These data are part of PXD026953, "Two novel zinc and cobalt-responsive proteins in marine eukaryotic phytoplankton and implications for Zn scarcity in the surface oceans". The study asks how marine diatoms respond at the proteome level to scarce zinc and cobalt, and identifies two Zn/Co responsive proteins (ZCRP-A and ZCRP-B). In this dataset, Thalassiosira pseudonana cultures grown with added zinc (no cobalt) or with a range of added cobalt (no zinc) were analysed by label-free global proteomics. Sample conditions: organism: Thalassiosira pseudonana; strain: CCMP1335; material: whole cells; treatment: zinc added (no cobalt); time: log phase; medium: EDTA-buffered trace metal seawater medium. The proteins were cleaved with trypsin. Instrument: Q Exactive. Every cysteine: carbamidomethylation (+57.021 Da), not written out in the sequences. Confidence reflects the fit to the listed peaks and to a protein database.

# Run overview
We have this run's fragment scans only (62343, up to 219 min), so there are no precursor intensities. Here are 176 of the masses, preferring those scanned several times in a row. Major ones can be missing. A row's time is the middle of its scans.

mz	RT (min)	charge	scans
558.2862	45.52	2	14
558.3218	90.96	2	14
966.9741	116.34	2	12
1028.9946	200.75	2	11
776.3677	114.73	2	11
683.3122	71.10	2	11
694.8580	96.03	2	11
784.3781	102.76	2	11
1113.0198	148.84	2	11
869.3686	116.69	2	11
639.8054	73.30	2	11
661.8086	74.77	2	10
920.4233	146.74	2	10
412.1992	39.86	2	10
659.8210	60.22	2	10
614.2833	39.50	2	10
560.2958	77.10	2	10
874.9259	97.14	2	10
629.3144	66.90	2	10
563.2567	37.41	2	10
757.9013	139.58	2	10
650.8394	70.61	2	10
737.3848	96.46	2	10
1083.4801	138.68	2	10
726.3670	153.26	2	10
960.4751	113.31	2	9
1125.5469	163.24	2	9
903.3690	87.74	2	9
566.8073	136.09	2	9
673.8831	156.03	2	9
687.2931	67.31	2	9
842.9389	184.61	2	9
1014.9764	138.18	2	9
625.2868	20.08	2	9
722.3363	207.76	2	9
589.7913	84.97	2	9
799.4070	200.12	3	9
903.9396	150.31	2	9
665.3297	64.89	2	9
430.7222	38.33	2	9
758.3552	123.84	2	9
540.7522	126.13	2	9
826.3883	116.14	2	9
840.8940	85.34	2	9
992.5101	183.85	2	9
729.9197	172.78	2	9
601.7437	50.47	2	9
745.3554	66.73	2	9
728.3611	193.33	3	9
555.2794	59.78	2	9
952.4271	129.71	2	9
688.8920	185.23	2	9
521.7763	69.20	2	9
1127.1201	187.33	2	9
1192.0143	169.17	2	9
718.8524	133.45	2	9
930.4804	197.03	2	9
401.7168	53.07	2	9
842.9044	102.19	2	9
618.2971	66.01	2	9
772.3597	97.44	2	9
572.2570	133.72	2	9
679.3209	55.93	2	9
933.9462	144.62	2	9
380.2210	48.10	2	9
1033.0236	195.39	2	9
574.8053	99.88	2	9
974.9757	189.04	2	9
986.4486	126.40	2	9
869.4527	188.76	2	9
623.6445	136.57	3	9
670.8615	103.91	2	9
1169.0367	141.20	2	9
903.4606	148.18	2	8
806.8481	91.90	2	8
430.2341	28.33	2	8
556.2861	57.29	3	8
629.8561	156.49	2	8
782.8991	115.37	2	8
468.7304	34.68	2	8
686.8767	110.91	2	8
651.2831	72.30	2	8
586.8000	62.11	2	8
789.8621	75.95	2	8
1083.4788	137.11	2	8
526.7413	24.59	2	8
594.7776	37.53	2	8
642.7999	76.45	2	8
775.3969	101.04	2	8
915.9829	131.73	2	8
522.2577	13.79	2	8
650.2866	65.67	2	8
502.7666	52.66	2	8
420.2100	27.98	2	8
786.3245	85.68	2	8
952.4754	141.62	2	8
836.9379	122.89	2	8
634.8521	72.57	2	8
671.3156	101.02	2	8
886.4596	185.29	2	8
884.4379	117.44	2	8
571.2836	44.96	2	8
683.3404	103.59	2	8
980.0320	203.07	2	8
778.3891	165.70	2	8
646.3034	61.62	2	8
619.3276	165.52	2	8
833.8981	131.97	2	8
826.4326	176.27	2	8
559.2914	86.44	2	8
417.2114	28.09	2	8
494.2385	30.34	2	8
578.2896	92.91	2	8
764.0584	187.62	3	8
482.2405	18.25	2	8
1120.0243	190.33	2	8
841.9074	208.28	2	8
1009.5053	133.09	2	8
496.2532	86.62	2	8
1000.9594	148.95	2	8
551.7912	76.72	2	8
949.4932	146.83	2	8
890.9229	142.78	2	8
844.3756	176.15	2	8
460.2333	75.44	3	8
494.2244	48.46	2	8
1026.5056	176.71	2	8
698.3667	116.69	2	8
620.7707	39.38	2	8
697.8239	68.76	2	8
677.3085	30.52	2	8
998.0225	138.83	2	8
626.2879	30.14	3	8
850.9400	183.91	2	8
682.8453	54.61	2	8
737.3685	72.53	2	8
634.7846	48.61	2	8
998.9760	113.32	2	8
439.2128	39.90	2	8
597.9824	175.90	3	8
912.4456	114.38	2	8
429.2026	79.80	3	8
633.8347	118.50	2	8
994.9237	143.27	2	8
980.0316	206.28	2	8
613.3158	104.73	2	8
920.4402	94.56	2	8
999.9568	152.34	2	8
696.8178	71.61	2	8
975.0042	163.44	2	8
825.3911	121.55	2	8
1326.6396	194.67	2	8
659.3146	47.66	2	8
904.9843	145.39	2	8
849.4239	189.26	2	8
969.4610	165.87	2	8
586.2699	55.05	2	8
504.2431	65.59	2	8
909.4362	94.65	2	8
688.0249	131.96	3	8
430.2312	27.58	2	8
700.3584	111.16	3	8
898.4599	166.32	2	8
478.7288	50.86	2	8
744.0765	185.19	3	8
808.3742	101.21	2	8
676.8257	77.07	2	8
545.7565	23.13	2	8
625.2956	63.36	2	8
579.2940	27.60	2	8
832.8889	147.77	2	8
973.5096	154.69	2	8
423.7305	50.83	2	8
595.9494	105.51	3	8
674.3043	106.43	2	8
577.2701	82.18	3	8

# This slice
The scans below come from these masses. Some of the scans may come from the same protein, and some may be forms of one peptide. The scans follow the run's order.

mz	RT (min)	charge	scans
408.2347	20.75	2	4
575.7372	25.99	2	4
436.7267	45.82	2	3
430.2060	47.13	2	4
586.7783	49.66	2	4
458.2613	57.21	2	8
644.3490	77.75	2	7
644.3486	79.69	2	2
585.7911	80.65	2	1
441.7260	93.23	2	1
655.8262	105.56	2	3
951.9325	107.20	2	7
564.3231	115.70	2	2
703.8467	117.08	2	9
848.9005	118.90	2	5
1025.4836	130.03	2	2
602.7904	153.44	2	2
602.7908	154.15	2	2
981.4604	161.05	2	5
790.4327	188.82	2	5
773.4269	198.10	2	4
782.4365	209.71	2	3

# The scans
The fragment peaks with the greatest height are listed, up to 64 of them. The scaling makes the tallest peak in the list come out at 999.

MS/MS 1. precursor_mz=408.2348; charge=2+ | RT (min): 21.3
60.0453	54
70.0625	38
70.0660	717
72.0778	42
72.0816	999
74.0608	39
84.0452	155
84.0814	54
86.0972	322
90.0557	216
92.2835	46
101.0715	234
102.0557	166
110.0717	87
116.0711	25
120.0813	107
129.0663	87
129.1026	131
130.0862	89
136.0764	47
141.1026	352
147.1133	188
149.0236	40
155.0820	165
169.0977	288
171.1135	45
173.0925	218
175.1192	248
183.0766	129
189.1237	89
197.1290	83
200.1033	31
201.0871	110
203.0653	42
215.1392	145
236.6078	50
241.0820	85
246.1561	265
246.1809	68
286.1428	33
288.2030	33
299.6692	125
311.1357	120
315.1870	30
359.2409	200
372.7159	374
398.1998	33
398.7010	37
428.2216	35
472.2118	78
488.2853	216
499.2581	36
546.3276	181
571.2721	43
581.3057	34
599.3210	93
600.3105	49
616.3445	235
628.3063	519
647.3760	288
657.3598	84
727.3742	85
Ion assignments:
147.11 y1
246.18 y2
546.33 y6
647.38 y7
372.72 y8(2+)
169.10 b2
428.22 b5
499.26 b6
129.10 y1-H2O
130.09 y1-NH3
315.19 y7-H2O(2+)
141.10 a2
286.14 int PTS
60.05 immonium S
70.07 immonium P
72.08 immonium V
74.06 immonium T
84.08 immonium K-NH3
Candidate: APTSAAAVK - 0.99
From: Diatom pyrenoid component 2 domain-containing protein (THAPSDRAFT_21081, B8BSI9, Thalassiosira pseudonana)

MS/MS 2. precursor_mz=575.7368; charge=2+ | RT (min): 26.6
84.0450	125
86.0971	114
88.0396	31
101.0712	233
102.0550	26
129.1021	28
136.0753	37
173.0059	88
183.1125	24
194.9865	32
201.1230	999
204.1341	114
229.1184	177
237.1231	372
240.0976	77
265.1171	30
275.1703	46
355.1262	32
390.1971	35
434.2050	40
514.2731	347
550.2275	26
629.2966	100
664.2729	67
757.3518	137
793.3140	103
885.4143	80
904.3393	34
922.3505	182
Ion assignments:
204.13 y2
275.17 y3
390.20 y4
550.23 y5
664.27 y6
793.31 y7
922.35 y8
229.12 b2
129.10 y1-H2O
904.34 y8-H2O
88.04 a1
201.12 a2
84.05 immonium E-H2O
86.10 immonium L/I
102.06 immonium E
Candidate: DIEENCDAGK - 0.99
From: Diatom pyrenoid component 2 domain-containing protein (THAPSDRAFT_21081, B8BSI9, Thalassiosira pseudonana)

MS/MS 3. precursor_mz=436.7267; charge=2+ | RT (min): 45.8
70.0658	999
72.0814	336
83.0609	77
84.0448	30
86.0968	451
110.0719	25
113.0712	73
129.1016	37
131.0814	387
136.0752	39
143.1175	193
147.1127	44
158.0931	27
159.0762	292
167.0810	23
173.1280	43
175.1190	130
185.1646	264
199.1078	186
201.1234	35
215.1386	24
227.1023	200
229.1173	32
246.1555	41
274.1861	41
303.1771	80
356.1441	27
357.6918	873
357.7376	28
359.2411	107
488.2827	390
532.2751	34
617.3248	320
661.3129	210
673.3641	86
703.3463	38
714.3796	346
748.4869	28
Ion assignments:
175.12 y1
246.16 y2
359.24 y3
488.28 y4
617.32 y5
714.38 y6
357.69 y6(2+)
159.08 b2
158.09 y1-NH3
131.08 a2
199.11 int PE-CO
227.10 int PE
356.14 int PEE
70.07 immonium P
84.04 immonium E-H2O
86.10 immonium L/I
Candidate: ASPEELAR - 0.99
From: Fucoxanthin chlorophyll a/c protein-LI818 clade (Lhcx6_1, B5YLU3, Thalassiosira pseudonana)

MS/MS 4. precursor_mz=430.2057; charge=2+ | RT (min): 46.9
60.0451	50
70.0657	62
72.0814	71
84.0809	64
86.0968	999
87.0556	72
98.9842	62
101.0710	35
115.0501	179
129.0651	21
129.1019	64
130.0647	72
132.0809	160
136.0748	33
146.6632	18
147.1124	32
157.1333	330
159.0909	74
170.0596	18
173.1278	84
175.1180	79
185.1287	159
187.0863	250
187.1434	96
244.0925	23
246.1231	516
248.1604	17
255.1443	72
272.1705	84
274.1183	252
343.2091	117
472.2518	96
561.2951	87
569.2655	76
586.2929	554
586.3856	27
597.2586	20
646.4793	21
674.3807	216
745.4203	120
Ion assignments:
175.12 y1
272.17 y2
343.21 y3
472.25 y4
586.29 y5
274.12 b2
255.14 y2-NH3
569.27 y5-NH3
60.05 a1
246.12 a2
70.07 immonium P
87.06 immonium N
159.09 immonium W
Candidate: SWNEAPR - 0.99
From: Fucoxanthin chl a/c protein, lhca clade (Lhca2, B8BUU4, Thalassiosira pseudonana)

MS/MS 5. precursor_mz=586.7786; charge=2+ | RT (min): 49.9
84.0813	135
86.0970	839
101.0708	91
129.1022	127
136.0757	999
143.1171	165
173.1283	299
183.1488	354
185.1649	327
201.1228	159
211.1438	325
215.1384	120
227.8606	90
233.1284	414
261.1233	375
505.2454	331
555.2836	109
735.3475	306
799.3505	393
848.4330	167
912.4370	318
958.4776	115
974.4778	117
Ion assignments:
505.25 y4
799.35 y6
912.44 y7
261.12 b2
129.10 y1-H2O
735.35 y6-CH4SO
848.43 y7-CH4SO
233.13 a2
84.08 immonium K-NH3
86.10 immonium L/I
136.08 immonium Y
Candidate: IM[Oxidation]LYMPNM[Oxidation]K - 0.35 / something unlisted - 0.65
From: F-box domain-containing protein (CTEN210_12118, A0AAD3D107, Chaetoceros tenuissimus), if the peptide is right

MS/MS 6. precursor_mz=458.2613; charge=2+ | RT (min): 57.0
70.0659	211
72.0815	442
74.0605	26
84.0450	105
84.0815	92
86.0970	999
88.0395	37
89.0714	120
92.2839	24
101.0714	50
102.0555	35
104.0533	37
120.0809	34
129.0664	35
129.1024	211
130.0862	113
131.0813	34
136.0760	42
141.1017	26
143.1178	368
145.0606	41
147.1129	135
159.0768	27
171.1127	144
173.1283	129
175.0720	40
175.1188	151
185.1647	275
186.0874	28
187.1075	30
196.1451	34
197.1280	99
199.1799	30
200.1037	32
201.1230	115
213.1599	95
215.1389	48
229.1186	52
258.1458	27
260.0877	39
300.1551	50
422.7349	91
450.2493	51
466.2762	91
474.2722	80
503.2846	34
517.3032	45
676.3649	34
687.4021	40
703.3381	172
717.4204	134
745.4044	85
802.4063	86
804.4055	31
Ion assignments: -
Candidate: not identified

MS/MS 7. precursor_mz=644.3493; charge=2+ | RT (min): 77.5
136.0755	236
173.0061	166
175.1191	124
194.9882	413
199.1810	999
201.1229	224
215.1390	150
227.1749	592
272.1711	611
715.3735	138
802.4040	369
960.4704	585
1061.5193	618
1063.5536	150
Ion assignments:
175.12 y1
272.17 y2
715.37 y6
802.40 y7
960.47 y9
1061.52 y10
227.17 b2
199.18 a2
215.14 int LT
Candidate: ILTSASSNELPR - 0.99
From: RL5, ribosomal protein 5, 60S large ribosomal subunit (RL5, B5YLN7, Thalassiosira pseudonana)

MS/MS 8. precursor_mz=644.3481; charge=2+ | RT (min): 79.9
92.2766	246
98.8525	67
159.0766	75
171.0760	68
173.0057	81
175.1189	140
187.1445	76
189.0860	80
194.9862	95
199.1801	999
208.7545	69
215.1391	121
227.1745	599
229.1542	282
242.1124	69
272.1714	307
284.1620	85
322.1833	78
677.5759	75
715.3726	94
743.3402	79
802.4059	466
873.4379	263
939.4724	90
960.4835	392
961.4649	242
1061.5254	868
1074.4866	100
Same precursor as scan 7, but 2 min later. The peaks in common include scan 7's b2, y1, y2, y6, y7, y9 and y10.
Ion assignments:
175.12 y1
272.17 y2
715.37 y6
802.41 y7
873.44 y8
960.48 y9
1061.53 y10
227.17 b2
199.18 a2
159.08 int SA
171.08 int TS-H2O
187.14 int LT-CO
189.09 int TS
215.14 int LT
Candidate: ILTSASSNELPR - 0.99
From: RL5, ribosomal protein 5, 60S large ribosomal subunit (RL5, B5YLN7, Thalassiosira pseudonana)

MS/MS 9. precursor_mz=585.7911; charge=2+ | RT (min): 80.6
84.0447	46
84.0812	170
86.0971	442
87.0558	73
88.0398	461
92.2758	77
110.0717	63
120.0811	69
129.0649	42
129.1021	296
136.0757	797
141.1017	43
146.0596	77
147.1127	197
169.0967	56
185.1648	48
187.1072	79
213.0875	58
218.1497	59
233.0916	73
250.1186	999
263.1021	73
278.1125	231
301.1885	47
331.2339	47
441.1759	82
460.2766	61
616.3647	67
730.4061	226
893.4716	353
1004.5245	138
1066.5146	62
Ion assignments:
147.11 y1
218.15 y2
331.23 y3
460.28 y4
616.36 y6
730.41 y7
893.47 y8
278.11 b2
441.18 b3
129.10 y1-H2O
87.06 a1
250.12 a2
84.04 immonium E-H2O
84.08 immonium K-NH3
86.10 immonium L/I
136.08 immonium Y
Candidate: NYYNGVEIAK - 0.99
From: Diatom pyrenoid component 2 domain-containing protein (THAPSDRAFT_21081, B8BSI9, Thalassiosira pseudonana)

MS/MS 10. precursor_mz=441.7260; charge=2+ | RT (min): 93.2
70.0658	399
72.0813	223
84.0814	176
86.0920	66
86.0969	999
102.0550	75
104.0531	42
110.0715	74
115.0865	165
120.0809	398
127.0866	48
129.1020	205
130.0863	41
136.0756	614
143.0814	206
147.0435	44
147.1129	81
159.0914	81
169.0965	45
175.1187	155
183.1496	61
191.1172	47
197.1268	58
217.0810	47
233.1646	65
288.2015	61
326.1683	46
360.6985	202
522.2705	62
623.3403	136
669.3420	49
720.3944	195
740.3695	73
Ion assignments:
175.12 y1
522.27 y4
669.34 y5
740.37 y6
143.08 b2
326.17 y5-H2O(2+)
115.09 a2
102.06 immonium E
120.08 immonium F
Candidate: AAAFEAFR - 0.98
From: Uncharacterized protein (THAPSDRAFT_24247, B8C8T4, Thalassiosira pseudonana)

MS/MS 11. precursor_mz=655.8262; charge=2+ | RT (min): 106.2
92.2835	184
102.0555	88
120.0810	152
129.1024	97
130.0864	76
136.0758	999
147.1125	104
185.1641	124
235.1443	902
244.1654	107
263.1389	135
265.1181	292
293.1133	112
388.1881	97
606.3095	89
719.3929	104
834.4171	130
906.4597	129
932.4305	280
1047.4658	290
Ion assignments:
147.11 y1
606.31 y6
719.39 y7
834.42 y8
293.11 b2
129.10 y1-H2O
130.09 y1-NH3
388.19 b3-H2O
1047.47 b10-H2O
102.06 a1
265.12 a2
136.08 immonium Y
Candidate: EYLADLSDTGVK - 0.90
From: Diatom pyrenoid component 2 domain-containing protein (THAPSDRAFT_21081, B8BSI9, Thalassiosira pseudonana)

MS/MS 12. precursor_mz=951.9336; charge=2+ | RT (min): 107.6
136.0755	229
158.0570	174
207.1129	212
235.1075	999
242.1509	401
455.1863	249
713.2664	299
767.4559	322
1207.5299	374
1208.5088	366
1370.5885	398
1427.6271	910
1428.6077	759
Ion assignments:
1207.53 y11
1370.59 y12
1427.63 y13
235.11 b2
207.11 a2
242.15 int IQ
136.08 immonium Y
Candidate: YAIQGYNGGECTVDDLK - 0.90
From: AAA+ ATPase domain-containing protein (THAPSDRAFT_270323, B8C163, Thalassiosira pseudonana)

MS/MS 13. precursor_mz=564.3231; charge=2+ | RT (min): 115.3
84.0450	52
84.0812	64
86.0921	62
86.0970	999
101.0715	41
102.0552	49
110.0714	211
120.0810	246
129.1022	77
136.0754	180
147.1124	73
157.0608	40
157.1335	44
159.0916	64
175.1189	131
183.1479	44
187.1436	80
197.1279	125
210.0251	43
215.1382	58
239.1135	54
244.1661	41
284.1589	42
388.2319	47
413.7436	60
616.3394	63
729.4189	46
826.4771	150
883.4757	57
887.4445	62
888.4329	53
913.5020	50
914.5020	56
Ion assignments:
175.12 y1
388.23 y4
616.34 y6
729.42 y7
826.48 y8
413.74 y8(2+)
913.50 y9
215.14 b2
197.13 b2-H2O
284.16 b3-H2O
187.14 a2
86.10 immonium L/I
914.50 y9+i
Candidate: LTSPIDLAAAR - 0.99
From: Uncharacterized protein (THAPSDRAFT_24247, B8C8T4, Thalassiosira pseudonana)

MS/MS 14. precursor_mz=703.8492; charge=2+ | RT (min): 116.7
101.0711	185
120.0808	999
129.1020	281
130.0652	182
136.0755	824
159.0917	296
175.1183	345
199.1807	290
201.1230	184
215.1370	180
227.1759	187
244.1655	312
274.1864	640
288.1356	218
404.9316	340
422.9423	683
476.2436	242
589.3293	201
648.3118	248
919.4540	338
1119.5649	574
Ion assignments:
175.12 y1
274.19 y2
476.24 y4
589.33 y5
919.45 y8
1119.56 y10
288.14 b2
101.07 immonium Q
159.09 immonium W
Candidate: WTSLSDQISDVR - 0.99
From: Uncharacterized protein (THAPSDRAFT_24247, B8C8T4, Thalassiosira pseudonana)

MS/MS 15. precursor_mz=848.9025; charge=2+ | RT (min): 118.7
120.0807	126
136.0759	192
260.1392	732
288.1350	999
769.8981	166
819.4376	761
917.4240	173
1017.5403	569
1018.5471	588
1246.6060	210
Ion assignments:
819.44 y7
1017.54 y9
1246.61 y11
288.14 b2
260.14 a2
136.08 immonium Y
1018.55 y9+i
Candidate: TWYDNPTPYGIQNK - 0.90
From: Diatom pyrenoid component 2 domain-containing protein (THAPSDRAFT_21081, B8BSI9, Thalassiosira pseudonana)

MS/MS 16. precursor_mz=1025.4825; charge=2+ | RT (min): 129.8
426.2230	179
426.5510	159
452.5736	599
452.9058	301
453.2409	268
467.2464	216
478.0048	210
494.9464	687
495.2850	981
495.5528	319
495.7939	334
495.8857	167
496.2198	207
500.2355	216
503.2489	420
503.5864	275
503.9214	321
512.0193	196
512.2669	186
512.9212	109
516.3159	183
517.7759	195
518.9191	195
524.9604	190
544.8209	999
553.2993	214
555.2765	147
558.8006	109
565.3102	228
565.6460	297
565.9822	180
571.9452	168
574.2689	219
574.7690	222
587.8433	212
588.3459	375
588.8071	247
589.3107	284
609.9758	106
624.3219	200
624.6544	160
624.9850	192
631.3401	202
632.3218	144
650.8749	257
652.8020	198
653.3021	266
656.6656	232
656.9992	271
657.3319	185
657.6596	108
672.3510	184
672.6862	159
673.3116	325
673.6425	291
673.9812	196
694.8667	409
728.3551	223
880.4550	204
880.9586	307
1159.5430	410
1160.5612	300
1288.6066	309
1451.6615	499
Ion assignments:
516.32 y5
631.34 y6
1159.54 y11
1288.61 y12
1451.66 y13
500.24 b5
Candidate: VGLDDVYEGNDEIDGNVVK - 0.90
From: RL5, ribosomal protein 5, 60S large ribosomal subunit (RL5, B5YLN7, Thalassiosira pseudonana)

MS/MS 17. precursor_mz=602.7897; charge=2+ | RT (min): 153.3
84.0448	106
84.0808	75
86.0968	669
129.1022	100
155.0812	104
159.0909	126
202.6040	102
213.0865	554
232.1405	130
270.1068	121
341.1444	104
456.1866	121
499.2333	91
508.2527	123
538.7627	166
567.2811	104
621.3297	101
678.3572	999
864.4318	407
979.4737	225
Ion assignments:
232.14 y2
508.25 y4
621.33 y5
678.36 y6
864.43 y7
979.47 y8
538.76 y9(2+)
567.28 y10(2+)
341.14 b4
155.08 int GP
213.09 int PD
270.11 int GPD
456.19 int GPDW
84.04 immonium E-H2O
86.10 immonium L/I
159.09 immonium W
Candidate: AGPDWGLFEGR - 0.50 / AGPDWGIFEGR - 0.50
Leucine and isoleucine cannot be told apart here.
From: DUF4079 domain-containing protein (THAPSDRAFT_33701, B8BZ55, Thalassiosira pseudonana)

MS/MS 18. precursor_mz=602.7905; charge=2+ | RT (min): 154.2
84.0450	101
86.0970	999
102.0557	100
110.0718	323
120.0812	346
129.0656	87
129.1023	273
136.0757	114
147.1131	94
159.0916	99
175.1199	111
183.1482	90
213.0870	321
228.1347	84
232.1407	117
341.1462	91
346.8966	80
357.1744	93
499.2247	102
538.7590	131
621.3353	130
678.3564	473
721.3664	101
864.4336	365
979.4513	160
Ion assignments:
175.12 y1
232.14 y2
621.34 y5
678.36 y6
864.43 y7
979.45 y8
538.76 y9(2+)
129.07 b2
341.15 b4
213.09 int PD
84.05 immonium E-H2O
86.10 immonium L/I
102.06 immonium E
120.08 immonium F
159.09 immonium W
Candidate: AGPDWGLFEGR - 0.50 / AGPDWGIFEGR - 0.50
Leucine and isoleucine cannot be told apart here.
From: DUF4079 domain-containing protein (THAPSDRAFT_33701, B8BZ55, Thalassiosira pseudonana)

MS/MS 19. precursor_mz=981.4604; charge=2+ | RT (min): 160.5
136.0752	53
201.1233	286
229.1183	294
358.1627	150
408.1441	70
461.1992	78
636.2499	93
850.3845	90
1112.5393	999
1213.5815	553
Ion assignments:
1112.54 y9
1213.58 y10
229.12 b2
358.16 b3
636.25 b5
850.38 b7
201.12 a2
136.08 immonium Y
Candidate: DLEYDITPEAYTTFQR - 0.90
From: AAA+ ATPase domain-containing protein (THAPSDRAFT_270323, B8C163, Thalassiosira pseudonana)

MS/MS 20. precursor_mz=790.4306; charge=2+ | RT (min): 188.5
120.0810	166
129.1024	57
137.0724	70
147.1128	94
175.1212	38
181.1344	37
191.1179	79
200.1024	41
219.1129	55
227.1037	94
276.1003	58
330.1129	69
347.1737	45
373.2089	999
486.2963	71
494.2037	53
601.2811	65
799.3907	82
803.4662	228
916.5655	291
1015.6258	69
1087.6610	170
Ion assignments:
147.11 y1
373.21 y3
486.30 y4
803.47 y7
916.57 y8
1015.63 y9
219.11 b2
347.17 b3
494.20 b4
129.10 y1-H2O
191.12 a2
200.10 int AQ
227.10 int PE
276.10 int QM[Oxidation]
120.08 immonium F
Candidate: FAQM[Oxidation]AVLGFIIPEK - 0.99
From: Fucoxanthin chlorophyll a/c protein-LI818 clade (Lhcx6_1, B5YLU3, Thalassiosira pseudonana)

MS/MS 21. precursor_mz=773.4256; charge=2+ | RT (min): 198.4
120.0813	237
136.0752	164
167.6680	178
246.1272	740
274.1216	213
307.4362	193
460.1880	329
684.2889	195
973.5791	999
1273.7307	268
Ion assignments:
973.58 y8
274.12 b2
460.19 b4
246.13 a2
120.08 immonium F
Candidate: CIADIPIVTFIQR - 0.90
From: Uncharacterized protein (THAPSDRAFT_22547, B8C1S0, Thalassiosira pseudonana)

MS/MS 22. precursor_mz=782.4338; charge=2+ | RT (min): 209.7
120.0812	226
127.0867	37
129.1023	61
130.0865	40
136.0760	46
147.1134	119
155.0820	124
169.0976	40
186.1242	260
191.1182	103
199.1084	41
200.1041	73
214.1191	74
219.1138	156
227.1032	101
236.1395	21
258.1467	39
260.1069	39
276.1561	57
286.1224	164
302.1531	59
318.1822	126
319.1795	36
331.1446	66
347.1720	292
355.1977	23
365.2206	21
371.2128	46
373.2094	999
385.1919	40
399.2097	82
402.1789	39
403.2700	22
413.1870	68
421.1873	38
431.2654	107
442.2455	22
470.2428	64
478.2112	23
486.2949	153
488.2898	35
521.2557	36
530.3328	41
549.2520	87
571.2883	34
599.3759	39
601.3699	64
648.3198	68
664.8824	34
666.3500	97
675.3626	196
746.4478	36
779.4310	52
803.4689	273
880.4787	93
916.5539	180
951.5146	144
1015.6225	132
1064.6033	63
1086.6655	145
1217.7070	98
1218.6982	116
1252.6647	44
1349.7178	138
Against scan 20, the neutral mass is about 15.99 Da lighter. Shared peaks include that scan's b2, b3, y1, y3, y4, y7, y8 and y9. Moved by the same mass: scan 20's b4 to 478.21.
Ion assignments:
147.11 y1
276.16 y2
373.21 y3
486.29 y4
599.38 y5
746.45 y6
803.47 y7
916.55 y8
1015.62 y9
1086.67 y10
1217.71 y11
219.11 b2
347.17 b3
478.21 b4
549.25 b5
648.32 b6
129.10 y1-H2O
130.09 y1-NH3
258.15 y2-H2O
355.20 y3-H2O
191.12 a2
319.18 a3
521.26 a5
199.11 int PE-CO
200.10 int AQ
227.10 int PE
260.11 int QM
302.15 int MAV
318.18 int LGF
331.14 int AQM
402.18 int AQMA
431.27 int LGFI
120.08 immonium F
Candidate: FAQMAVLGFIIPEK - 0.99
From: Fucoxanthin chlorophyll a/c protein-LI818 clade (Lhcx6_1, B5YLU3, Thalassiosira pseudonana)

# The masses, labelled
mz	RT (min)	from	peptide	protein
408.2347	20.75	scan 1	APTSAAAVK	Diatom pyrenoid component 2 domain-containing protein (B8BSI9)
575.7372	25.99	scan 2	DIEENCDAGK	Diatom pyrenoid component 2 domain-containing protein (B8BSI9)
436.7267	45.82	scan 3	ASPEELAR	Fucoxanthin chlorophyll a/c protein-LI818 clade (B5YLU3)
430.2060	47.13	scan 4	SWNEAPR	Lhca2
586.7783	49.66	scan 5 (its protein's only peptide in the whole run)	IM[Oxidation]LYMPNM[Oxidation]K (only a guess)	F-box domain-containing protein (A0AAD3D107), if the peptide is right (rests on one peptide)
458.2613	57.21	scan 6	not assigned	-
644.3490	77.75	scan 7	ILTSASSNELPR	RL5
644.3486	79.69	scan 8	ILTSASSNELPR	RL5
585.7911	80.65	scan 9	NYYNGVEIAK	Diatom pyrenoid component 2 domain-containing protein (B8BSI9)
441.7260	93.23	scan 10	AAAFEAFR	Uncharacterized protein (B8C8T4)
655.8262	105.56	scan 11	EYLADLSDTGVK	Diatom pyrenoid component 2 domain-containing protein (B8BSI9)
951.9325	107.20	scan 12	YAIQGYNGGECTVDDLK	AAA+ ATPase domain-containing protein (B8C163)
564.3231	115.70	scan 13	LTSPIDLAAAR	Uncharacterized protein (B8C8T4)
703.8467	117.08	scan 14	WTSLSDQISDVR	Uncharacterized protein (B8C8T4)
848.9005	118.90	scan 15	TWYDNPTPYGIQNK	Diatom pyrenoid component 2 domain-containing protein (B8BSI9)
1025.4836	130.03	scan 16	VGLDDVYEGNDEIDGNVVK	RL5
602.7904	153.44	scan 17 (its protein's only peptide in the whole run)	AGPDWGLFEGR (I or L uncertain)	DUF4079 domain-containing protein (B8BZ55) (rests on one peptide)
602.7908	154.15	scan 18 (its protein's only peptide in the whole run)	AGPDWGLFEGR (I or L uncertain)	DUF4079 domain-containing protein (B8BZ55) (rests on one peptide)
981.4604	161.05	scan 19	DLEYDITPEAYTTFQR	AAA+ ATPase domain-containing protein (B8C163)
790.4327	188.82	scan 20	FAQM[Oxidation]AVLGFIIPEK	Fucoxanthin chlorophyll a/c protein-LI818 clade (B5YLU3)
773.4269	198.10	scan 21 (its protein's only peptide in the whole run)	CIADIPIVTFIQR	Uncharacterized protein (B8C1S0) (rests on one peptide)
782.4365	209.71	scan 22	FAQMAVLGFIIPEK	Fucoxanthin chlorophyll a/c protein-LI818 clade (B5YLU3)

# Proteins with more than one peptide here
- Scans 1, 2, 9, 11 and 15: 5 peptides of Diatom pyrenoid component 2 domain-containing protein (THAPSDRAFT_21081, B8BSI9, Thalassiosira pseudonana). These scans cover residues 198-207, 248-261, 269-278, 289-300 and 346-354 of its 512 residues.
- Scans 3, 20 and 22: 2 peptides of Fucoxanthin chlorophyll a/c protein-LI818 clade (Lhcx6_1, B5YLU3, Thalassiosira pseudonana). These scans cover residues 54-61 and 72-85 of its 199 residues.
- Scans 7, 8 and 16: 2 peptides of RL5, ribosomal protein 5, 60S large ribosomal subunit (RL5, B5YLN7, Thalassiosira pseudonana). These scans cover residues 74-85 and 113-131 of its 306 residues.
- Scans 10, 13 and 14: 3 peptides of Uncharacterized protein (THAPSDRAFT_24247, B8C8T4, Thalassiosira pseudonana). These scans cover residues 313-323, 414-421 and 467-478 of its 573 residues.
- Scans 12 and 19: 2 peptides of AAA+ ATPase domain-containing protein (THAPSDRAFT_270323, B8C163, Thalassiosira pseudonana). These scans cover residues 319-334 and 370-386 of its 411 residues.